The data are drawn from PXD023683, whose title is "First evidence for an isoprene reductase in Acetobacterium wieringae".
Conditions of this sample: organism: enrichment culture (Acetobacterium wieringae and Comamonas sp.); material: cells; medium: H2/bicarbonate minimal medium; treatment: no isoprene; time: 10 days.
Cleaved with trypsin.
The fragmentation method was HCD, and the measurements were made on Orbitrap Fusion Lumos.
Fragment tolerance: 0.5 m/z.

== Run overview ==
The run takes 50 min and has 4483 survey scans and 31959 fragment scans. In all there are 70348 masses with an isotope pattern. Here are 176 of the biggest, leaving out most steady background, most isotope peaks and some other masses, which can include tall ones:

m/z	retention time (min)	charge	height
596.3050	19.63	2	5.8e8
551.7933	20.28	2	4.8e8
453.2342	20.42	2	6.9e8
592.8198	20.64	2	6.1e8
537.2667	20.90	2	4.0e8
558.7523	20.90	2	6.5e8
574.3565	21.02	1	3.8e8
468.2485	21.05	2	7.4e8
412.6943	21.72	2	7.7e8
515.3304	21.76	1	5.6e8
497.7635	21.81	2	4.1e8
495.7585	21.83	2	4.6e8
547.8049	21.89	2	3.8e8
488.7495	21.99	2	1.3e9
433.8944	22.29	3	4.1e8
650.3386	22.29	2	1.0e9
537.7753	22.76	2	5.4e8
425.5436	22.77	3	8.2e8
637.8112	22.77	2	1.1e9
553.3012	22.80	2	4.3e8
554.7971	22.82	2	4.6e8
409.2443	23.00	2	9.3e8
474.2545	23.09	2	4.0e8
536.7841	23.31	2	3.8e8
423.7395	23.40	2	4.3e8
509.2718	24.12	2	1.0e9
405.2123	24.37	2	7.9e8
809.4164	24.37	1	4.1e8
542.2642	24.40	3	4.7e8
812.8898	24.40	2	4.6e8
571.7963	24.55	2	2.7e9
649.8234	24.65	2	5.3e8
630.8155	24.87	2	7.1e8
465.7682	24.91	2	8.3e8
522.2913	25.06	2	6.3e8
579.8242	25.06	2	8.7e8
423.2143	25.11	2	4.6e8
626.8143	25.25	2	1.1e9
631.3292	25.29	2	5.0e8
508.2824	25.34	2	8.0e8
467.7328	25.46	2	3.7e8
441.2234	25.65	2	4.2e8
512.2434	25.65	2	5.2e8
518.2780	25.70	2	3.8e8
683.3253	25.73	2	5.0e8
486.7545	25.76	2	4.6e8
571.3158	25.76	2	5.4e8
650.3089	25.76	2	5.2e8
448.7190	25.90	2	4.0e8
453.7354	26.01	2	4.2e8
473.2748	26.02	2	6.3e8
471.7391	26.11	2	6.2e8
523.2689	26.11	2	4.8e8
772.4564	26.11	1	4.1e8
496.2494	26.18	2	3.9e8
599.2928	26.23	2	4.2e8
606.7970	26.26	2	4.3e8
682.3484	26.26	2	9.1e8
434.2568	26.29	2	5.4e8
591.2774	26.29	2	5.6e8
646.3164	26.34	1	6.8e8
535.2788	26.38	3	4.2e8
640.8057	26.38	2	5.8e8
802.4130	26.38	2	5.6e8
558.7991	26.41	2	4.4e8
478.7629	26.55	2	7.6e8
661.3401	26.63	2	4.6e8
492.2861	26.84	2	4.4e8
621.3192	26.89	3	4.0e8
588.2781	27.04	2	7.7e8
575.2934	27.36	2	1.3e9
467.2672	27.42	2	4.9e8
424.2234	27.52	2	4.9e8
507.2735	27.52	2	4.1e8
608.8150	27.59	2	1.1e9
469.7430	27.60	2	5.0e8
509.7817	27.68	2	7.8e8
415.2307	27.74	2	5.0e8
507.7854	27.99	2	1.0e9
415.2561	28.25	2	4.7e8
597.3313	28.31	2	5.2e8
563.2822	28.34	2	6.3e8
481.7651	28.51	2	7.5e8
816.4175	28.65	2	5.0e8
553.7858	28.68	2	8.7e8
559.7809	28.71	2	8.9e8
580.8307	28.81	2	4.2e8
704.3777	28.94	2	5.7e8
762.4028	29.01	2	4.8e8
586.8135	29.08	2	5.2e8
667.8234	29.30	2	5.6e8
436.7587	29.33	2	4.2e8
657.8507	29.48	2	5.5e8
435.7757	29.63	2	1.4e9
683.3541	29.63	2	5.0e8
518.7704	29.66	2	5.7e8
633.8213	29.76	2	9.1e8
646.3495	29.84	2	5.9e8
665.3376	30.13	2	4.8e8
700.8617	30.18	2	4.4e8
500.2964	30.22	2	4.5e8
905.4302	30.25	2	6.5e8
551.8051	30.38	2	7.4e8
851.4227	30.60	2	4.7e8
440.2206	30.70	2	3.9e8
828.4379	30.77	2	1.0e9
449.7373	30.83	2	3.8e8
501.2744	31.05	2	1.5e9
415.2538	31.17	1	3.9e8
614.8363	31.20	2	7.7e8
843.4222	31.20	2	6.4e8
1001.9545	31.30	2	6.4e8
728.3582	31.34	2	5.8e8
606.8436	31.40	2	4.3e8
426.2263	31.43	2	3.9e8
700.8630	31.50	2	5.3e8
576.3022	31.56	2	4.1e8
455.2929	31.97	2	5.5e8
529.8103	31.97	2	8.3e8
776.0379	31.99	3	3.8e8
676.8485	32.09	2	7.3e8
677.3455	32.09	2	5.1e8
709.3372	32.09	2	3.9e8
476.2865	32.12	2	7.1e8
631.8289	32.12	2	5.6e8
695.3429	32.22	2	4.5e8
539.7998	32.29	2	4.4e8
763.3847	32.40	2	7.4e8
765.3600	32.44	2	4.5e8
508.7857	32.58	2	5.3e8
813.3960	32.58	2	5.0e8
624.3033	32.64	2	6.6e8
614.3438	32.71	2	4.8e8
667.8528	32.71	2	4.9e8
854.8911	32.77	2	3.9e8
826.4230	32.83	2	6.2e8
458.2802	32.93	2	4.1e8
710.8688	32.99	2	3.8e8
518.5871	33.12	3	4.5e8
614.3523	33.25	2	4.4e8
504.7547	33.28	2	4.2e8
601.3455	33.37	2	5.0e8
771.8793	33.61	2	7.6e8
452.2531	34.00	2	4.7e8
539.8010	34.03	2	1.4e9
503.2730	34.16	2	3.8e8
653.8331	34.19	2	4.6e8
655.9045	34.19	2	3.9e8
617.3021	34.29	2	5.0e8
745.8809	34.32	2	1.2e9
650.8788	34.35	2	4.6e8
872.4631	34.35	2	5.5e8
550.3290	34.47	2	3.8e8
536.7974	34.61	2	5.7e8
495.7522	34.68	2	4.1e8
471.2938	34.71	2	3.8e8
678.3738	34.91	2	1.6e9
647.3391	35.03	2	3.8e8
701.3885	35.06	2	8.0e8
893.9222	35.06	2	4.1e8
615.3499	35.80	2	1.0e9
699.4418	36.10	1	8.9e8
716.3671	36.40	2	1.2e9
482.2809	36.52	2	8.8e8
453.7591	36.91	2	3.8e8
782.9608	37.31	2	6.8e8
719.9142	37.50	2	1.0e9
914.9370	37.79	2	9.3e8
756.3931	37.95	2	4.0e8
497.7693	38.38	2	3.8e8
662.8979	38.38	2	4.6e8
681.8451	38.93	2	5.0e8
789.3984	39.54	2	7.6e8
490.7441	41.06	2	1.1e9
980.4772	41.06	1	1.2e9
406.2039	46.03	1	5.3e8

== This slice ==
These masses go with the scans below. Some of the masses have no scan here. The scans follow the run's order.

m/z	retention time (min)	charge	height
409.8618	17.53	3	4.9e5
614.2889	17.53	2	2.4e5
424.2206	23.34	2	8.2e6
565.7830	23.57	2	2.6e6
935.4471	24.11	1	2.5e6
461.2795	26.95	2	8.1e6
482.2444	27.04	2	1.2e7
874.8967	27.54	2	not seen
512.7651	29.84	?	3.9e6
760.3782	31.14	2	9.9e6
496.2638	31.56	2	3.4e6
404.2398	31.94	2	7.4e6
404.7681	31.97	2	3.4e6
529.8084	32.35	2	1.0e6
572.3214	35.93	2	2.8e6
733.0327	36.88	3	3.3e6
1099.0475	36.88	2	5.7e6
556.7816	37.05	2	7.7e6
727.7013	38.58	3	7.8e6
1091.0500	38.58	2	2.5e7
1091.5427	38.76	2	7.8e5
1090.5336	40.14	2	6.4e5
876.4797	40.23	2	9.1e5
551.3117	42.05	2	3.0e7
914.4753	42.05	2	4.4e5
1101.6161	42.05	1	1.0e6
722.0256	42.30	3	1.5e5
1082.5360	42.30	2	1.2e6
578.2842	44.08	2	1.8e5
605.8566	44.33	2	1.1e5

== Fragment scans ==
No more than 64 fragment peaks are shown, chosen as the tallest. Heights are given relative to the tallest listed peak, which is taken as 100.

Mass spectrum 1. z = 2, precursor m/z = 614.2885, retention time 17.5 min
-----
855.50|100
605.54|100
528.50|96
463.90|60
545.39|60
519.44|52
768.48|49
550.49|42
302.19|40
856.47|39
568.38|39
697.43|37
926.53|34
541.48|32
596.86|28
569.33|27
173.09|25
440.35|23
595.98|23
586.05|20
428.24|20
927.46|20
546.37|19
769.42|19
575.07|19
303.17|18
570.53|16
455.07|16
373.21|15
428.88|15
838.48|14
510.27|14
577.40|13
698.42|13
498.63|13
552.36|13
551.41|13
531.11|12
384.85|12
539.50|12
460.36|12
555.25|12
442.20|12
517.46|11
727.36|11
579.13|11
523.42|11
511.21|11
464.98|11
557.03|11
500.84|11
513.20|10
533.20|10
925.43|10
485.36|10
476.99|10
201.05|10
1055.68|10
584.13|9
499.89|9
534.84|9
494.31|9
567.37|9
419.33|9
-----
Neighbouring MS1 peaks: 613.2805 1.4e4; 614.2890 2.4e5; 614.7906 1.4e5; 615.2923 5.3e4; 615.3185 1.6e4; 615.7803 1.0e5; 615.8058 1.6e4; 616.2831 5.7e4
First choice: GDEASAEQHRK (99%)
Fragment annotation: 173.09 = b2 | 302.19 = b3 | 373.21 = b4 | 384.85 = y6(2+) | 428.24 = y7(2+) | 440.35 = y3 | 442.20 = b5-H2O | 460.36 = b5 | 463.90 = y8(2+) | 513.20 = b6-H2O | 528.50 = y9(2+) | 541.48 = b10(2+) | 568.38 = y4 | 586.05 = y10(2+) | 605.54 = precursor-H2O(2+) | 697.43 = y5 | 698.42 = y5 isotope | 768.48 = y6 | 769.42 = y6 isotope | 838.48 = y7-NH3 | 855.50 = y7 | 856.47 = y7 isotope | 925.43 = b9 | 926.53 = y8 | 927.46 = y8 isotope | 1055.68 = y9

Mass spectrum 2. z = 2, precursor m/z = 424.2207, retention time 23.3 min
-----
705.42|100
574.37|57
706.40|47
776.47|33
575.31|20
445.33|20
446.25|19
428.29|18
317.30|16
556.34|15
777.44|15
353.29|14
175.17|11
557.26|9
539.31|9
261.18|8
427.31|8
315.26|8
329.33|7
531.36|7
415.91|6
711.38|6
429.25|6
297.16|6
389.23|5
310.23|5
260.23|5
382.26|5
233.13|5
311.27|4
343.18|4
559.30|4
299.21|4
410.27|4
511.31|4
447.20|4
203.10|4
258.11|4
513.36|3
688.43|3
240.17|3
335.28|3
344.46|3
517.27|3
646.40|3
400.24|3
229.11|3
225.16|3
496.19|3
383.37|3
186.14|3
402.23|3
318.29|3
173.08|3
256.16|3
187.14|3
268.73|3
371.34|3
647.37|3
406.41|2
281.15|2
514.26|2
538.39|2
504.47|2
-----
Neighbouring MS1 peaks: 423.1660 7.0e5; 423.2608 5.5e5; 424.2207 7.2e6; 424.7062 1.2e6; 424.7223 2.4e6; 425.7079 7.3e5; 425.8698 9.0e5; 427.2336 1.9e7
First choice: AAMEQGIK (98%)
Fragment annotation: 256.16 = b3-H2O | 260.23 = y2 | 317.30 = y3 | 353.29 = y6(2+) | 428.29 = y4-NH3 | 429.25 = y4-NH3 isotope | 445.33 = y4 | 513.36 = b5-H2O | 531.36 = b5 | 556.34 = y5-H2O | 574.37 = y5 | 575.31 = y5 isotope | 688.43 = y6-NH3 | 705.42 = y6 | 706.40 = y6 isotope | 776.47 = y7 | 777.44 = y7 isotope

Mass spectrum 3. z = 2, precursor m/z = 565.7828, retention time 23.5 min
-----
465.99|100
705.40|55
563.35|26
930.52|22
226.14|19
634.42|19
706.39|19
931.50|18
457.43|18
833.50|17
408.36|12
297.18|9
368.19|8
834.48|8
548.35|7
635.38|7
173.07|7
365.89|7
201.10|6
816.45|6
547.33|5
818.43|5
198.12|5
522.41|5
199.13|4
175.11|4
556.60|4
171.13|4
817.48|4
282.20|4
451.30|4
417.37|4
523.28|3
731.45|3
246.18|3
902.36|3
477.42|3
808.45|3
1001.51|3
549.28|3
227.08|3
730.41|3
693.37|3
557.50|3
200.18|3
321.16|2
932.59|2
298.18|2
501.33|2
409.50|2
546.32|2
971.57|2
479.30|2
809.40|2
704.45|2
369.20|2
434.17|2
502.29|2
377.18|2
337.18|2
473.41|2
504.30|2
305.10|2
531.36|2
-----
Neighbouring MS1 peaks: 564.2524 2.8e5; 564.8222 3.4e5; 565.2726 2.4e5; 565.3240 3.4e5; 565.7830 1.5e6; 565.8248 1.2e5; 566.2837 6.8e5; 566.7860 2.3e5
First choice: AEPQAAPQYR (98%)
Fragment annotation: 173.07 = a2 | 175.11 = y1 | 201.10 = b2 | 298.18 = b3 | 321.16 = y2-NH3 | 417.37 = y7(2+) | 465.99 = y8(2+) | 479.30 = b5-H2O | 546.32 = y4-NH3 | 563.35 = y4 | 634.42 = y5 | 635.38 = y5 isotope | 705.40 = y6 | 706.39 = y6 isotope | 816.45 = y7-NH3 | 833.50 = y7 | 834.48 = y7 isotope | 930.52 = y8

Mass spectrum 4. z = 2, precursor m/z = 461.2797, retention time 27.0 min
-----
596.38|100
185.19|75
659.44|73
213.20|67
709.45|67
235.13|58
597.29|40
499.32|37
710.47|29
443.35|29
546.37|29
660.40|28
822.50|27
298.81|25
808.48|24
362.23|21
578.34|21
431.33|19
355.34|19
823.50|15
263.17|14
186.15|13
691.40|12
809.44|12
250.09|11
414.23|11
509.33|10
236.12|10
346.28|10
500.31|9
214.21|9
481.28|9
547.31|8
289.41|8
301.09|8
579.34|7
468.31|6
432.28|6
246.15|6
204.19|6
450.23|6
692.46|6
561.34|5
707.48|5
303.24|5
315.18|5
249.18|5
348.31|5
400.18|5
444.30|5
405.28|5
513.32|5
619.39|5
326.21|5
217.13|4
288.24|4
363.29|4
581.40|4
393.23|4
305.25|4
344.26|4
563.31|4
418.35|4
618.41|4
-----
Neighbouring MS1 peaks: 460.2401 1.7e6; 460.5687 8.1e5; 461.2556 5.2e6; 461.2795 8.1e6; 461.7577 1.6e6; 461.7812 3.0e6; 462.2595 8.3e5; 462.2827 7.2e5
First choice: no reliable match

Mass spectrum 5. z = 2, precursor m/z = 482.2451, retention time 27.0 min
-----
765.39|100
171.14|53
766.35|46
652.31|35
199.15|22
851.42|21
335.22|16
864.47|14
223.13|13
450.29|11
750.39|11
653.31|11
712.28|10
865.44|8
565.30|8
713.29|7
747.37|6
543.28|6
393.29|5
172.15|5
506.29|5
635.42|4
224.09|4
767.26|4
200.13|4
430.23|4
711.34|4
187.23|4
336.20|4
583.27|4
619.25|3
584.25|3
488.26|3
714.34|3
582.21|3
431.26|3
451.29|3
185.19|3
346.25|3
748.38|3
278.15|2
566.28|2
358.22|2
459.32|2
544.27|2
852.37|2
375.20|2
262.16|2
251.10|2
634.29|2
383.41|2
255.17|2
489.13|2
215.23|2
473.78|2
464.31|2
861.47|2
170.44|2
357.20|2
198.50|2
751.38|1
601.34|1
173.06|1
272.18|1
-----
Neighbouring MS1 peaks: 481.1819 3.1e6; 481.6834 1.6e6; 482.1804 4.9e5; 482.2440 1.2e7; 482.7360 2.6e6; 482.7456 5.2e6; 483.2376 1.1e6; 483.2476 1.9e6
First choice: VVLSDDGMK (99%)
Fragment annotation: 171.14 = a2 | 199.15 = b2 | 278.15 = y2 | 335.22 = y3 | 450.29 = y4 | 451.29 = y4 isotope | 565.30 = y5 | 566.28 = y5 isotope | 652.31 = y6 | 653.31 = y6 isotope | 747.37 = y7-H2O | 765.39 = y7 | 766.35 = y7 isotope | 864.47 = y8 | 865.44 = y8 isotope

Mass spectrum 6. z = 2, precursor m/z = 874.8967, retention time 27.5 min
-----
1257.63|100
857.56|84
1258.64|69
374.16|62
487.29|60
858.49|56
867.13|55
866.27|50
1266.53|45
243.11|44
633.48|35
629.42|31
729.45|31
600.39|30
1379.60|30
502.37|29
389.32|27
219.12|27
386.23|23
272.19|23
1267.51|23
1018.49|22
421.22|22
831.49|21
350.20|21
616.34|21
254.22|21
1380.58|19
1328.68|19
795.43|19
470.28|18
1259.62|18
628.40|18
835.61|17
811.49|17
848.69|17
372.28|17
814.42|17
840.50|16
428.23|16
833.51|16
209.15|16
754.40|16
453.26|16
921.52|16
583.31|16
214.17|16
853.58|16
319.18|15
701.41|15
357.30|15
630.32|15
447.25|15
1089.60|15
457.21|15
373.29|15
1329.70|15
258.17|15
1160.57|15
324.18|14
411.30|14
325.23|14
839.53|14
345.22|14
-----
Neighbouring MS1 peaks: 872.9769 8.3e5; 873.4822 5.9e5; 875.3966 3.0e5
First choice: AM[Oxidation]MAAPAAGGAVEEAEEK (80%) or AMM[Oxidation]AAPAAGGAVEEAEEK (15%)
Fragment annotation, assuming the first: 219.12 = b2 | 258.17 = y2-H2O | 350.20 = b3 | 421.22 = b4 | 629.42 = y13(2+) | 833.51 = y7 | 839.53 = y17(2+) | 866.27 = precursor-H2O(2+) | 1018.49 = y10 | 1089.60 = y11 | 1160.57 = y12 | 1257.63 = y13 | 1258.64 = y13 isotope | 1328.68 = y14 | 1329.70 = y14 isotope

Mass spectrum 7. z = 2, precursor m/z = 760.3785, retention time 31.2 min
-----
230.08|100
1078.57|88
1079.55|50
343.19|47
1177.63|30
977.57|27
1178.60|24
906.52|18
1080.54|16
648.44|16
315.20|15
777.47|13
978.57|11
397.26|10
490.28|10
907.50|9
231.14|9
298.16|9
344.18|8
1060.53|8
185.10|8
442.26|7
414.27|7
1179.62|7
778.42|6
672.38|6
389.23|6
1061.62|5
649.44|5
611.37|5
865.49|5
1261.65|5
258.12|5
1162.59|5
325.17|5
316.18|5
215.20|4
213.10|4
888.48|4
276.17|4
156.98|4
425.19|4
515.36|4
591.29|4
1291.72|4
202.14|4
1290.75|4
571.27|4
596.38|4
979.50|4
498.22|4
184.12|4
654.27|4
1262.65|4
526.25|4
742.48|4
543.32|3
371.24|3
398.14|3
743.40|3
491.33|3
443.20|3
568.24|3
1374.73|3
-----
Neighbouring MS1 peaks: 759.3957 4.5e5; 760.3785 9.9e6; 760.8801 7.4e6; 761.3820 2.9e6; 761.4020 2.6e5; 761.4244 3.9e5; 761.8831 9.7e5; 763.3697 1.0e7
First choice: DNLVTAEEGTTLEK (99%)
Fragment annotation: 202.14 = a2 | 213.10 = b2-NH3 | 230.08 = b2 | 258.12 = y2-H2O | 276.17 = y2 | 315.20 = a3 | 325.17 = b3-H2O | 343.19 = b3 | 371.24 = y3-H2O | 389.23 = y3 | 414.27 = a4 | 425.19 = b4-NH3 | 442.26 = b4 | 490.28 = y4 | 491.33 = y4 isotope | 515.36 = a5 | 526.25 = b5-NH3 | 543.32 = b5 | 591.29 = y5 | 596.38 = b6-H2O | 648.44 = y6 | 649.44 = y6 isotope | 743.40 = b7 | 777.47 = y7 | 778.42 = y7 isotope | 888.48 = y8-H2O | 906.52 = y8 | 907.50 = y8 isotope | 977.57 = y9 | 978.57 = y9 isotope | 1060.53 = y10-H2O | 1078.57 = y10 | 1079.55 = y10 isotope | 1177.63 = y11 | 1178.60 = y11 isotope | 1290.75 = y12 | 1291.72 = y12 isotope

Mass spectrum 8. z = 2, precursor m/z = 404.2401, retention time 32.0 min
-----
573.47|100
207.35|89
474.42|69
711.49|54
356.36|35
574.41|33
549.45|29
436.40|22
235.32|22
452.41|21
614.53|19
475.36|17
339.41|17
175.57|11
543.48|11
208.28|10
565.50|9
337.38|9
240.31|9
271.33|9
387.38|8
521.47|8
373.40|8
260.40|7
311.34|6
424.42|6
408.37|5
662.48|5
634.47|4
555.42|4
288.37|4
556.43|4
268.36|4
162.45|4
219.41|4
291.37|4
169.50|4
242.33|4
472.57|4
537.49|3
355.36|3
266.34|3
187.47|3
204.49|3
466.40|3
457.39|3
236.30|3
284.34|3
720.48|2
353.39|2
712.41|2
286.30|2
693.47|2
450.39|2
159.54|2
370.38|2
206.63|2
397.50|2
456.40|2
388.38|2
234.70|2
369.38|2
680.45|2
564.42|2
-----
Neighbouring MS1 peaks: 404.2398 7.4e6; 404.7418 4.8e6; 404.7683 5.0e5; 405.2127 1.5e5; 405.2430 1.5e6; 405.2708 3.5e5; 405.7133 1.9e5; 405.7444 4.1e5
First choice: SFVSVIR (95%)
Fragment annotation: 207.35 = a2 | 235.32 = b2 | 271.33 = y2-NH3 | 288.37 = y2 | 387.38 = y3 | 388.38 = y3 isotope | 457.39 = y4-NH3 | 474.42 = y4 | 475.36 = y4 isotope | 555.42 = y5-H2O | 573.47 = y5 | 574.41 = y5 isotope | 720.48 = y6

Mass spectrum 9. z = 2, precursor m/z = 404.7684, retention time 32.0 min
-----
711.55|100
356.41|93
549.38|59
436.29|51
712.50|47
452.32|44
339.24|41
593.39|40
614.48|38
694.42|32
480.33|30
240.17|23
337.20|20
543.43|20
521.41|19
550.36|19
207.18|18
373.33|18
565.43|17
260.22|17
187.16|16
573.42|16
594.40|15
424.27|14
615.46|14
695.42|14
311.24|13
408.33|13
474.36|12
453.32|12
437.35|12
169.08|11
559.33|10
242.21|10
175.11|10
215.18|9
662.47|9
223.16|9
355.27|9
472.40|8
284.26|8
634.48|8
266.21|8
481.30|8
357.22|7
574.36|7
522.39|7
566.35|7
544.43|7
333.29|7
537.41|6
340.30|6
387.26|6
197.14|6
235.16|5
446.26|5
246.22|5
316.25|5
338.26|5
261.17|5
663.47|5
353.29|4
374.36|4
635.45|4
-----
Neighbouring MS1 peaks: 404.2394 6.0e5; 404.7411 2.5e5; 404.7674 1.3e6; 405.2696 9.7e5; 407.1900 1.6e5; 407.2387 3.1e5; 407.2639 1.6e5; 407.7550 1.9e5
First choice: PPAAVLLK (99%)
Fragment annotation: 242.21 = y2-H2O | 260.22 = y2 | 266.21 = b3 | 337.20 = b4 | 355.27 = y3-H2O | 356.41 = y7(2+) | 373.33 = y3 | 374.36 = y3 isotope | 408.33 = a5 | 436.29 = b5 | 437.35 = b5 isotope | 472.40 = y4 | 521.41 = a6 | 543.43 = y5 | 544.43 = y5 isotope | 549.38 = b6 | 550.36 = b6 isotope | 614.48 = y6 | 615.46 = y6 isotope | 634.48 = a7 | 662.47 = b7 | 663.47 = b7 isotope | 711.55 = y7 | 712.50 = y7 isotope

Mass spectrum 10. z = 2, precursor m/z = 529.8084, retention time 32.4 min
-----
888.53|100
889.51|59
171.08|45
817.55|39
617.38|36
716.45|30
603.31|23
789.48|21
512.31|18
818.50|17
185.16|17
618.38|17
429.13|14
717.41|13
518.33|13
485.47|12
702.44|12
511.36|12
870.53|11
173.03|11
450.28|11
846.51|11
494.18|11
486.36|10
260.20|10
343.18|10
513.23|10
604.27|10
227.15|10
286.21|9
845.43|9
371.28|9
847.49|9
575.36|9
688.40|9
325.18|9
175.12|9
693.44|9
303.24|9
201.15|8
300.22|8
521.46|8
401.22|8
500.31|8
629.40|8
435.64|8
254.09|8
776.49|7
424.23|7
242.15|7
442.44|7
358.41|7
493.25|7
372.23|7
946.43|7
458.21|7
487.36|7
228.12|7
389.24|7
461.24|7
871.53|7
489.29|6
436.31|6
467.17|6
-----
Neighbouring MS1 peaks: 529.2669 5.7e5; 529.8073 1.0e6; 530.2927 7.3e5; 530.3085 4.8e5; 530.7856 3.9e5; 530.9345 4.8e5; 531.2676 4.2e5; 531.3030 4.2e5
First choice: AVATVVEELK (99%)
Fragment annotation: 171.08 = b2 | 242.15 = b3 | 260.20 = y2 | 325.18 = b4-H2O | 343.18 = b4 | 371.28 = y3-H2O | 389.24 = y3 | 424.23 = b5-H2O | 442.44 = b5 | 500.31 = y4-H2O | 518.33 = y4 | 617.38 = y5 | 618.38 = y5 isotope | 716.45 = y6 | 717.41 = y6 isotope | 817.55 = y7 | 818.50 = y7 isotope | 870.53 = y8-H2O | 888.53 = y8 | 889.51 = y8 isotope

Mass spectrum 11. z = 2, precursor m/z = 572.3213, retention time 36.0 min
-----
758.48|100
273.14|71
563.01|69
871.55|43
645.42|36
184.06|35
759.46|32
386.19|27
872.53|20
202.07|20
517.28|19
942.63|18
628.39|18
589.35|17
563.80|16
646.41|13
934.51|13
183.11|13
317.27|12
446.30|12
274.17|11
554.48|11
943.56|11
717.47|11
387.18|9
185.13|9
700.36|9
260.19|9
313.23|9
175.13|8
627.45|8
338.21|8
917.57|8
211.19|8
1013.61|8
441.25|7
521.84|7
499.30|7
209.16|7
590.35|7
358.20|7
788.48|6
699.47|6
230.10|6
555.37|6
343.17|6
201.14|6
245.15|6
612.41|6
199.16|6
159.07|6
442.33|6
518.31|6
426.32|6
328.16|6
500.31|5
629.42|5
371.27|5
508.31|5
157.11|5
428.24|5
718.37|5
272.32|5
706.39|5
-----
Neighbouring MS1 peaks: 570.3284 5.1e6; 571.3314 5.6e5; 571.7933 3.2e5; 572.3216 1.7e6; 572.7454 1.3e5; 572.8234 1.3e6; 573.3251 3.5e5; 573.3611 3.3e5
First choice: [Carbamyl]-SAAILQAEGLK (85%)
Fragment annotation: 184.06 = b2-H2O | 202.07 = b2 | 245.15 = a3 | 260.19 = y2 | 273.14 = b3 | 317.27 = y3 | 358.20 = a4 | 386.19 = b4 | 387.18 = b4 isotope | 428.24 = y4-H2O | 446.30 = y4 | 517.28 = y5 | 518.31 = y5 isotope | 563.01 = precursor-H2O(2+) | 627.45 = b6 | 628.39 = y6-NH3 | 629.42 = y6-NH3 isotope | 645.42 = y6 | 646.41 = y6 isotope | 758.48 = y7 | 759.46 = y7 isotope | 871.55 = y8 | 872.53 = y8 isotope | 942.63 = y9 | 943.56 = y9 isotope | 1013.61 = y10

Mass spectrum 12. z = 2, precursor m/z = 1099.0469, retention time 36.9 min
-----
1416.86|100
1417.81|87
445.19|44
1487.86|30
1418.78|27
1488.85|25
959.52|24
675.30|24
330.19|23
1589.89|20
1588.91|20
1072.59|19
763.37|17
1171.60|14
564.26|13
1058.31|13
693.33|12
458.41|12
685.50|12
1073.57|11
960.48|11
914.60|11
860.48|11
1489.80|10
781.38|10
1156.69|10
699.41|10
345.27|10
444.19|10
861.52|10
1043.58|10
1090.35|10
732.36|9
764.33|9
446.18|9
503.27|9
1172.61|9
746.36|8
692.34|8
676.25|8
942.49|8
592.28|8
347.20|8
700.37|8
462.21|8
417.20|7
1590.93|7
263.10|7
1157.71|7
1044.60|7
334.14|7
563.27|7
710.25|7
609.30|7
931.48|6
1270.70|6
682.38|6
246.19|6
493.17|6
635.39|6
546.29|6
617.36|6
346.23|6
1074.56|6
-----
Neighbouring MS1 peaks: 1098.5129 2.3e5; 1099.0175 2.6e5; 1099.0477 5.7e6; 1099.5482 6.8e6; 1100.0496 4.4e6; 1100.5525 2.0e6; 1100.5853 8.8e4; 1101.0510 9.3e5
First choice: QAM[Oxidation]DFTAPYLENDQVIVVK (99%)
Fragment annotation: 246.19 = y2 | 330.19 = b3-NH3 | 345.27 = y3 | 347.20 = b3 | 444.19 = b4-H2O | 445.19 = b4-NH3 | 446.18 = b4-NH3 isotope | 458.41 = y4 | 462.21 = b4 | 592.28 = b5-NH3 | 609.30 = b5 | 682.38 = a6 | 685.50 = y6 | 692.34 = b6-H2O | 693.33 = b6-NH3 | 710.25 = b6 | 763.37 = b7-H2O | 781.38 = b7 | 860.48 = b8-H2O | 914.60 = y8 | 1043.58 = y9 | 1044.60 = y9 isotope | 1090.35 = precursor-H2O(2+) | 1156.69 = y10 | 1157.71 = y10 isotope | 1416.86 = y12 | 1417.81 = y12 isotope | 1487.86 = y13 | 1488.85 = y13 isotope | 1588.91 = y14 | 1589.89 = y14 isotope

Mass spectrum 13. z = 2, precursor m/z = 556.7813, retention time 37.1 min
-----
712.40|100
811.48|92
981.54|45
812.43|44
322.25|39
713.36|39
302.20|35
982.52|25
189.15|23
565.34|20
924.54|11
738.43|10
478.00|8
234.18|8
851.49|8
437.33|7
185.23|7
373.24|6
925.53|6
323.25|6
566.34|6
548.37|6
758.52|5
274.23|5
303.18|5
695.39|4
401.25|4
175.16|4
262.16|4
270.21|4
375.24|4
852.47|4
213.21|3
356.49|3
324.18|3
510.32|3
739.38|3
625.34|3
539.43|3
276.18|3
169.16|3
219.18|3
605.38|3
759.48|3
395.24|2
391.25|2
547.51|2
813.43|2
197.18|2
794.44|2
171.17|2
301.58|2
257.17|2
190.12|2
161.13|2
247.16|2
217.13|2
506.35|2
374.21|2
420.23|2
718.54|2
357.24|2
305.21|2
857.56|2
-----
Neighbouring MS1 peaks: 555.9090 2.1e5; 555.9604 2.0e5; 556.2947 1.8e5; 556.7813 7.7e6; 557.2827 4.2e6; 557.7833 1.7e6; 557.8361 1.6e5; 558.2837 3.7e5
First choice: MGIVFQDFR (99%)
Fragment annotation: 161.13 = a2 | 171.17 = b2-H2O | 175.16 = y1 | 189.15 = b2 | 274.23 = a3 | 302.20 = b3 | 305.21 = y2-NH3 | 322.25 = y2 | 373.24 = a4 | 401.25 = b4 | 420.23 = y3-NH3 | 437.33 = y3 | 565.34 = y4 | 566.34 = y4 isotope | 695.39 = y5-NH3 | 712.40 = y5 | 713.36 = y5 isotope | 794.44 = y6-NH3 | 811.48 = y6 | 812.43 = y6 isotope | 924.54 = y7 | 925.53 = y7 isotope | 981.54 = y8 | 982.52 = y8 isotope

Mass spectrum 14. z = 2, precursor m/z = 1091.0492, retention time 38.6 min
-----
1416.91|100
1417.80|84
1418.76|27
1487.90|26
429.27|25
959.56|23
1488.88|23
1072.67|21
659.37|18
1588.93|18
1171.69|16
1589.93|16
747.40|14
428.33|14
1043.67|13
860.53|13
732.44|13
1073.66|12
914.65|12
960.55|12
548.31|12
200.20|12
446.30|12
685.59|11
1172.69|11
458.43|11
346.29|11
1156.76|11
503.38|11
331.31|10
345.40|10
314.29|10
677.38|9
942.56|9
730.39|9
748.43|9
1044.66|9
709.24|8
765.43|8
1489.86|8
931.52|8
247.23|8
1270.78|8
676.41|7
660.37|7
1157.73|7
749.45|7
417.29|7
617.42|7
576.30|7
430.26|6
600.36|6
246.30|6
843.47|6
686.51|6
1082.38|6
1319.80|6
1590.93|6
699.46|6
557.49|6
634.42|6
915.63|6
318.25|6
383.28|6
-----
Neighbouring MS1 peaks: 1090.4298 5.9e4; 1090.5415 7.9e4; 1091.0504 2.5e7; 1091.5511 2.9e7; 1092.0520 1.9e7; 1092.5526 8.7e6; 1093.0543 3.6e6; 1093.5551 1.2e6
Against scan 12, this peptide measures about 16.00 Da lighter. Recurring here: scan 12's y4, y6, y8, y9, y10, y12, y13 and y14. Shifted by that mass: scan 12's b3 to 331.31, b4 to 446.30, b7 to 765.43.
First choice: QAMDFTAPYLENDQVIVVK (99%)
Fragment annotation: 200.20 = b2 | 246.30 = y2 | 314.29 = b3-NH3 | 331.31 = b3 | 345.40 = y3 | 428.33 = b4-H2O | 429.27 = b4-NH3 | 430.26 = b4-NH3 isotope | 446.30 = b4 | 458.43 = y4 | 557.49 = y5 | 576.30 = b5-NH3 | 676.41 = b6-H2O | 677.38 = b6-NH3 | 685.59 = y6 | 686.51 = y6 isotope | 709.24 = y12(2+) | 747.40 = b7-H2O | 765.43 = b7 | 914.65 = y8 | 915.63 = y8 isotope | 1043.67 = y9 | 1044.66 = y9 isotope | 1082.38 = precursor-H2O(2+) | 1156.76 = y10 | 1157.73 = y10 isotope | 1319.80 = y11 | 1416.91 = y12 | 1417.80 = y12 isotope | 1487.90 = y13 | 1488.88 = y13 isotope | 1588.93 = y14 | 1589.93 = y14 isotope

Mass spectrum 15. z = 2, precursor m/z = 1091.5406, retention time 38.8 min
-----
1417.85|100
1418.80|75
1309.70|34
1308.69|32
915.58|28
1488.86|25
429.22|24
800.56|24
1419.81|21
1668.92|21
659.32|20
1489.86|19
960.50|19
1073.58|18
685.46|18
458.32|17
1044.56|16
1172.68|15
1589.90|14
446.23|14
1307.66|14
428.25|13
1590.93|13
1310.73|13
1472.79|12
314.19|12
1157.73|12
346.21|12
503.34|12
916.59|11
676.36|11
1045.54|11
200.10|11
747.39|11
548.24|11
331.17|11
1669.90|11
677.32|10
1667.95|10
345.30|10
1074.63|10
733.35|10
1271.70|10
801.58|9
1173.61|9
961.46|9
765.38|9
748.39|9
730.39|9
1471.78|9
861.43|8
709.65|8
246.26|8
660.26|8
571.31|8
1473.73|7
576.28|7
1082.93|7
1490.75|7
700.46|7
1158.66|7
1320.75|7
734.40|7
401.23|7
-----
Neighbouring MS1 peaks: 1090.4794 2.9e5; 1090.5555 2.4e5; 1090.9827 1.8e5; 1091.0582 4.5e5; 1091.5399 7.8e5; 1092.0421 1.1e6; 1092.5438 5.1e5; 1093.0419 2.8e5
Against scan 14, this peptide measures about 0.98 Da heavier. Recurring here: that scan's b3, b4, b7, y2, y3, y4, y6 and y12(2+).
First choice: QAMDFTAPYLEN[Deamidated]DQVIVVK (98%)
Fragment annotation: 200.10 = b2 | 246.26 = y2 | 314.19 = b3-NH3 | 331.17 = b3 | 345.30 = y3 | 428.25 = b4-H2O | 429.22 = b4-NH3 | 446.23 = b4 | 458.32 = y4 | 576.28 = b5-NH3 | 676.36 = b6-H2O | 685.46 = y6 | 700.46 = y12-H2O(2+) | 709.65 = y12(2+) | 747.39 = b7-H2O | 765.38 = b7 | 800.56 = y7 | 801.58 = y7 isotope | 915.58 = y8 | 916.59 = y8 isotope | 1044.56 = y9 | 1045.54 = y9 isotope | 1157.73 = y10 | 1158.66 = y10 isotope | 1320.75 = y11 | 1417.85 = y12 | 1418.80 = y12 isotope | 1471.78 = y13-NH3 | 1488.86 = y13 | 1489.86 = y13 isotope | 1589.90 = y14 | 1590.93 = y14 isotope

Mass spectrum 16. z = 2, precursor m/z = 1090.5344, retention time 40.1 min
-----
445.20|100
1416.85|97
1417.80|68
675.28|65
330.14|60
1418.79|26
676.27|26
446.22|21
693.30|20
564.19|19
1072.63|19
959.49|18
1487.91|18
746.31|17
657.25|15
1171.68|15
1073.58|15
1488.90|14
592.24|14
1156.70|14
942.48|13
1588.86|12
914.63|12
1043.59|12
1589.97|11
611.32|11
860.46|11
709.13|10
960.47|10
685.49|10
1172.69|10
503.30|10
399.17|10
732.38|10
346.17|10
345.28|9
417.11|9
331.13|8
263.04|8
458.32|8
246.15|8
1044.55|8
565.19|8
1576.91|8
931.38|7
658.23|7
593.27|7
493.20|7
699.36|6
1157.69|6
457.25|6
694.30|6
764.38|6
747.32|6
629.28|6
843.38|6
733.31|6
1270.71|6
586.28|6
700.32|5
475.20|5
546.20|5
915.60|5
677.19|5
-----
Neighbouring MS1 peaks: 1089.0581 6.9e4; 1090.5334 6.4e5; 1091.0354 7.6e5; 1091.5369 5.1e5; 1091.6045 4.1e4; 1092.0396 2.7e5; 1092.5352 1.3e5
Relative to scan 12, this peptide measures about 17.03 Da lighter. Recurring here: that scan's y4, y6, y8, y9, y10, y12, y13 and y14. Moved by the same mass: scan 12's b3 to 330.14, b4 to 445.20, b5 to 592.24, b6 to 693.30, b7 to 764.38.
First choice: [Gln->pyro-Glu]-QAM[Oxidation]DFTAPYLENDQVIVVK (99%)
Fragment annotation: 246.15 = y2 | 330.14 = b3 | 345.28 = y3 | 417.11 = a4 | 445.20 = b4 | 446.22 = b4 isotope | 458.32 = y4 | 564.19 = a5 | 592.24 = b5 | 593.27 = b5 isotope | 675.28 = b6-H2O | 685.49 = y6 | 693.30 = b6 | 694.30 = b6 isotope | 709.13 = y12(2+) | 746.31 = b7-H2O | 764.38 = b7 | 843.38 = b8-H2O | 914.63 = y8 | 915.60 = y8 isotope | 1043.59 = y9 | 1044.55 = y9 isotope | 1156.70 = y10 | 1157.69 = y10 isotope | 1416.85 = y12 | 1417.80 = y12 isotope | 1487.91 = y13 | 1488.90 = y13 isotope | 1588.86 = y14 | 1589.97 = y14 isotope

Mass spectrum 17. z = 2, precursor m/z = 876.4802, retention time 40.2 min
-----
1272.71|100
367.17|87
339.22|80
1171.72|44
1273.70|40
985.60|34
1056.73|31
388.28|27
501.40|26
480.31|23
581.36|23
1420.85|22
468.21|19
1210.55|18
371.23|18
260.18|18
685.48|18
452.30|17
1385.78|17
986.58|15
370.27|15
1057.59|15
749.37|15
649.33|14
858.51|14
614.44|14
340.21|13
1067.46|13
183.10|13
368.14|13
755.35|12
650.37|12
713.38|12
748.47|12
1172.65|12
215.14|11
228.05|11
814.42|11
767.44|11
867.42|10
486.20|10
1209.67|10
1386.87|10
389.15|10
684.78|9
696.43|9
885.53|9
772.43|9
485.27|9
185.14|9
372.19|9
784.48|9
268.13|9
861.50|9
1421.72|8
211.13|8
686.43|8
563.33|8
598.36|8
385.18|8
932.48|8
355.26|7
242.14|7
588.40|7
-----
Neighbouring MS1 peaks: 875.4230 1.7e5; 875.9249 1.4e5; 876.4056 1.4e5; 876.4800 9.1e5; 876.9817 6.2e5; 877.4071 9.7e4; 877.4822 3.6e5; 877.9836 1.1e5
First choice: [Gln->pyro-Glu]-QGVVITDAGNEALIQLK (99%)
Fragment annotation: 242.14 = y2-H2O | 260.18 = y2 | 268.13 = b3 | 339.22 = a4 | 367.17 = b4 | 368.14 = b4 isotope | 370.27 = y3-H2O | 371.23 = y3-NH3 | 388.28 = y3 | 389.15 = y3 isotope | 452.30 = a5 | 480.31 = b5 | 501.40 = y4 | 563.33 = b6-H2O | 581.36 = b6 | 614.44 = y5 | 685.48 = y6 | 686.43 = y6 isotope | 696.43 = b7 | 749.37 = b8-H2O | 767.44 = b8 | 814.42 = y7 | 867.42 = precursor-H2O(2+) | 985.60 = y9 | 986.58 = y9 isotope | 1056.73 = y10 | 1057.59 = y10 isotope | 1067.46 = b11 | 1171.72 = y11 | 1172.65 = y11 isotope | 1272.71 = y12 | 1273.70 = y12 isotope | 1385.78 = y13 | 1386.87 = y13 isotope

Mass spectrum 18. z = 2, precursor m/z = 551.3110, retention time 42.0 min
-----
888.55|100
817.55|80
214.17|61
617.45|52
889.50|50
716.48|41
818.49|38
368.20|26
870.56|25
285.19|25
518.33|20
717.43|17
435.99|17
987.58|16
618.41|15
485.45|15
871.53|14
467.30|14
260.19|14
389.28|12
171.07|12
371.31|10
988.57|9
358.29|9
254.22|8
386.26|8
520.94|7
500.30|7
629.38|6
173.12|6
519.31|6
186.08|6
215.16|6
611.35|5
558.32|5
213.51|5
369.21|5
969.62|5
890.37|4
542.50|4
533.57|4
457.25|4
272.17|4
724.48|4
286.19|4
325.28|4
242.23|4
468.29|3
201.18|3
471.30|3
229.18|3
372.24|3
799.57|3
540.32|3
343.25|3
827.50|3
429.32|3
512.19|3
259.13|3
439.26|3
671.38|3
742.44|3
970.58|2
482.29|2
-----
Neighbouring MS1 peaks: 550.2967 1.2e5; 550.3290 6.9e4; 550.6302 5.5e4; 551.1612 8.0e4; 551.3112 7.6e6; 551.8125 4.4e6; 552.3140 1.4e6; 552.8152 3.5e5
Compared with scan 10, the neutral mass is about 43.01 Da heavier. The peaks in common include that scan's y2, y3, y4, y5, y6, y7 and y8. Shifted by that mass: scan 10's b2 to 214.17, b3 to 285.19, b4 to 386.26.
First choice: [Carbamyl]-AVATVVEELK (85%)
Fragment annotation: 186.08 = a2 | 214.17 = b2 | 242.23 = y2-H2O | 260.19 = y2 | 285.19 = b3 | 358.29 = a4 | 368.20 = b4-H2O | 371.31 = y3-H2O | 386.26 = b4 | 389.28 = y3 | 435.99 = y8-H2O(2+) | 467.30 = b5-H2O | 468.29 = b5-H2O isotope | 485.45 = b5 or y9-H2O(2+) | 500.30 = y4-H2O | 518.33 = y4 | 519.31 = y4 isotope | 542.50 = precursor-H2O(2+) | 617.45 = y5 | 618.41 = y5 isotope | 716.48 = y6 | 717.43 = y6 isotope | 799.57 = y7-H2O | 817.55 = y7 | 818.49 = y7 isotope | 870.56 = y8-H2O | 888.55 = y8 | 889.50 = y8 isotope | 969.62 = y9-H2O | 987.58 = y9 | 988.57 = y9 isotope

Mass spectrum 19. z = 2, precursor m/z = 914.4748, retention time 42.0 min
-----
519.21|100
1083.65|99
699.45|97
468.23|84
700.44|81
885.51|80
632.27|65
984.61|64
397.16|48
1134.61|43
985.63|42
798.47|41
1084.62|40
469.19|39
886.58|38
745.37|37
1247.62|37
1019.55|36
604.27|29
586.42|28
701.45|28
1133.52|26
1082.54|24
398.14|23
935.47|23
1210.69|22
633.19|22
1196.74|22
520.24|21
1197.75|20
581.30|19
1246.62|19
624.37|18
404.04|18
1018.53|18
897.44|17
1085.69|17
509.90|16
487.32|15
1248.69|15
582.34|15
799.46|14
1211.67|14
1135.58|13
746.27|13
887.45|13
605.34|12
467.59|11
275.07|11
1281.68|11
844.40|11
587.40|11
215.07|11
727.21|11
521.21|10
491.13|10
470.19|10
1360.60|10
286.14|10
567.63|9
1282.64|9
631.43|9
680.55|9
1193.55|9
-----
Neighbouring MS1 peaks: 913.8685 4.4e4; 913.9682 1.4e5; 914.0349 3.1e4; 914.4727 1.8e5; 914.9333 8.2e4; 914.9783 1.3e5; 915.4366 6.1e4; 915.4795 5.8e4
First choice: [Gln->pyro-Glu]-QYEDLIVVSPDVGGVVR (99%)
Fragment annotation: 275.07 = b2 | 404.04 = b3 | 487.32 = y5 | 491.13 = a4 | 519.21 = b4 | 520.24 = b4 isotope | 586.42 = y6 | 587.40 = y6 isotope | 604.27 = a5 | 632.27 = b5 | 633.19 = b5 isotope | 701.45 = y7 | 745.37 = b6 | 746.27 = b6 isotope | 798.47 = y8 | 799.46 = y8 isotope | 844.40 = b7 | 885.51 = y9 | 886.58 = y9 isotope | 984.61 = y10 | 985.63 = y10 isotope | 1083.65 = y11 | 1084.62 = y11 isotope | 1196.74 = y12 | 1197.75 = y12 isotope

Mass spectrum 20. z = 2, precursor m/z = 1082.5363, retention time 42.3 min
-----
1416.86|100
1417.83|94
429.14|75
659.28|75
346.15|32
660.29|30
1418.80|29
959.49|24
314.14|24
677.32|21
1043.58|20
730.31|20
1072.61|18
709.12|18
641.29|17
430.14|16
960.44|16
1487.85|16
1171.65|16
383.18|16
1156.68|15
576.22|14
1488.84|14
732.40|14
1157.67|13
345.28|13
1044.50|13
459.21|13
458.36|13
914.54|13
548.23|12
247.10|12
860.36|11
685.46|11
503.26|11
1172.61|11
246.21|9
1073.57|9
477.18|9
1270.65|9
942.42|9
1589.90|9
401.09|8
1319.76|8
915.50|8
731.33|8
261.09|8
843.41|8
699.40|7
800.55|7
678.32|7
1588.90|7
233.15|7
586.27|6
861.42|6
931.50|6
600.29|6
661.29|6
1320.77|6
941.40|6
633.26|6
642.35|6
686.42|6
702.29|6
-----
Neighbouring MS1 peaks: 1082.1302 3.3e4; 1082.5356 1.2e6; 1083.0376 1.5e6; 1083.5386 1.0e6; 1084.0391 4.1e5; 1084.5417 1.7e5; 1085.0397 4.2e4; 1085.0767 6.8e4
Compared with scan 16, this peptide measures about 16.00 Da lighter. Recurring here: scan 16's y6, y8, y9, y10, y12, y12(2+), y13 and y14. Shifted by that mass: that scan's b3 to 314.14, b4 to 429.14, b5 to 576.22, b6 to 677.32.
First choice: [Gln->pyro-Glu]-QAMDFTAPYLENDQVIVVK (99%)
Fragment annotation: 246.21 = y2 | 314.14 = b3 | 345.28 = y3 | 401.09 = a4 | 429.14 = b4 | 430.14 = b4 isotope | 458.36 = y4 | 548.23 = a5 | 576.22 = b5 | 659.28 = b6-H2O | 660.29 = b6-H2O isotope | 677.32 = b6 | 678.32 = b6 isotope | 685.46 = y6 | 686.42 = y6 isotope | 709.12 = y12(2+) | 730.31 = b7-H2O | 800.55 = y7 | 914.54 = y8 | 915.50 = y8 isotope | 1043.58 = y9 | 1044.50 = y9 isotope | 1156.68 = y10 | 1157.67 = y10 isotope | 1319.76 = y11 | 1320.77 = y11 isotope | 1416.86 = y12 | 1417.83 = y12 isotope | 1487.85 = y13 | 1488.84 = y13 isotope | 1588.90 = y14

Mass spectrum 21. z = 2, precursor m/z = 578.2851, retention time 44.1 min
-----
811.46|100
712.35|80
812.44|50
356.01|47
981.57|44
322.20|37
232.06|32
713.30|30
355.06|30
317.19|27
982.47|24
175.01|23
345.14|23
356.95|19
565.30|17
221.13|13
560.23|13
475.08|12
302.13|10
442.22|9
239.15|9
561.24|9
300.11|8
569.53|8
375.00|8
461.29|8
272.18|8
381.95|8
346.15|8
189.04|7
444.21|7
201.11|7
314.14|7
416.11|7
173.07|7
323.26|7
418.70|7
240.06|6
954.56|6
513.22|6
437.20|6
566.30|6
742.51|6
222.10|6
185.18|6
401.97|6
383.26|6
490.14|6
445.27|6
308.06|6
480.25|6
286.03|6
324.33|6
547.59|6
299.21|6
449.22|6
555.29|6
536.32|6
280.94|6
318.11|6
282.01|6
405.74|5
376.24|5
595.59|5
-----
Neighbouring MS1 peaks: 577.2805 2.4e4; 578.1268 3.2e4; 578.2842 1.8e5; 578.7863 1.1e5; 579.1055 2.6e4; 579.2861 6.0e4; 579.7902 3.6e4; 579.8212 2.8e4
Against scan 13, this peptide measures about 43.01 Da heavier. The peaks in common include scan 13's y2, y3, y4, y5, y6 and y8. Shifted by that mass: scan 13's b2 to 232.06, b3 to 345.14, b4 to 444.21.
First choice: [Carbamyl]-MGIVFQDFR (80%)
Fragment annotation: 175.01 = b1 | 232.06 = b2 | 317.19 = a3 | 322.20 = y2 | 345.14 = b3 | 437.20 = y3 | 444.21 = b4 | 565.30 = y4 | 566.30 = y4 isotope | 569.53 = precursor-H2O(2+) | 712.35 = y5 | 713.30 = y5 isotope | 811.46 = y6 | 812.44 = y6 isotope | 981.57 = y8 | 982.47 = y8 isotope

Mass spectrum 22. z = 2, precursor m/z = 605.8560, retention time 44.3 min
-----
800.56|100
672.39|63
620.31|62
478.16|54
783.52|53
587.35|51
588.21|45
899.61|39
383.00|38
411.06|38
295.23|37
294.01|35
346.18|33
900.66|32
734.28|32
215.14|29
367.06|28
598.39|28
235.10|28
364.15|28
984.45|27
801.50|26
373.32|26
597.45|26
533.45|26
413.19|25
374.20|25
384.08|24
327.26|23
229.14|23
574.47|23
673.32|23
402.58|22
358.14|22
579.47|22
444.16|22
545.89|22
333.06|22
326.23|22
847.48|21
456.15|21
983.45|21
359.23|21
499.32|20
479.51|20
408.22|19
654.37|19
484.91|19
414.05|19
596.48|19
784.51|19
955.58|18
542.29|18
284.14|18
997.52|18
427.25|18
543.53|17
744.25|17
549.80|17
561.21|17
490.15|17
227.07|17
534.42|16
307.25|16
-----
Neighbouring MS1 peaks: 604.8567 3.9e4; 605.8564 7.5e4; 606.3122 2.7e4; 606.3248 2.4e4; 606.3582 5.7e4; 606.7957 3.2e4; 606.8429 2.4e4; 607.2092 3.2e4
First choice: [Gln->pyro-Glu]-QSIVQDIALLK (70%)
Fragment annotation: 284.14 = a3 | 295.23 = b3-NH3 | 373.32 = y3 | 654.37 = b6 | 672.39 = y6 | 673.32 = y6 isotope | 800.56 = y7 | 801.50 = y7 isotope | 899.61 = y8

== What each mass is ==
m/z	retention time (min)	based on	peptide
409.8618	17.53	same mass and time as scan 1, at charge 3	GDEASAEQHRK
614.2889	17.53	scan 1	GDEASAEQHRK
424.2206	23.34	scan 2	AAMEQGIK
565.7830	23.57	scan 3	AEPQAAPQYR
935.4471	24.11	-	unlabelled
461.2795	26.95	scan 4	unlabelled
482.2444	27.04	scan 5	VVLSDDGMK
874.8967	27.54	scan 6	AM[Oxidation]MAAPAAGGAVEEAEEK (site uncertain)
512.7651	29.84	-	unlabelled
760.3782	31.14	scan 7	DNLVTAEEGTTLEK
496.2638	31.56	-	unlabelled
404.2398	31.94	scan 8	SFVSVIR
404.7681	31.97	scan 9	PPAAVLLK
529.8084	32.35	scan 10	AVATVVEELK
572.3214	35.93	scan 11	[Carbamyl]-SAAILQAEGLK
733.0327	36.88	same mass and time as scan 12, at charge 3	QAM[Oxidation]DFTAPYLENDQVIVVK
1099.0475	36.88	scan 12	QAM[Oxidation]DFTAPYLENDQVIVVK
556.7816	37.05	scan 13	MGIVFQDFR
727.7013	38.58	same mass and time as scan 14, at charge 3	QAMDFTAPYLENDQVIVVK
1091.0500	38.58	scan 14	QAMDFTAPYLENDQVIVVK
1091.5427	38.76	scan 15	QAMDFTAPYLEN[Deamidated]DQVIVVK
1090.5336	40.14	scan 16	[Gln->pyro-Glu]-QAM[Oxidation]DFTAPYLENDQVIVVK
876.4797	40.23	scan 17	[Gln->pyro-Glu]-QGVVITDAGNEALIQLK
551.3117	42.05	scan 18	[Carbamyl]-AVATVVEELK
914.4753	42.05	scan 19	[Gln->pyro-Glu]-QYEDLIVVSPDVGGVVR
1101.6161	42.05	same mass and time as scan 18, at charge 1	[Carbamyl]-AVATVVEELK
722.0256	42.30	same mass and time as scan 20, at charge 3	[Gln->pyro-Glu]-QAMDFTAPYLENDQVIVVK
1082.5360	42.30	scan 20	[Gln->pyro-Glu]-QAMDFTAPYLENDQVIVVK
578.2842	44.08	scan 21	[Carbamyl]-MGIVFQDFR (uncertain)
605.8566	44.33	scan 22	[Gln->pyro-Glu]-QSIVQDIALLK (uncertain)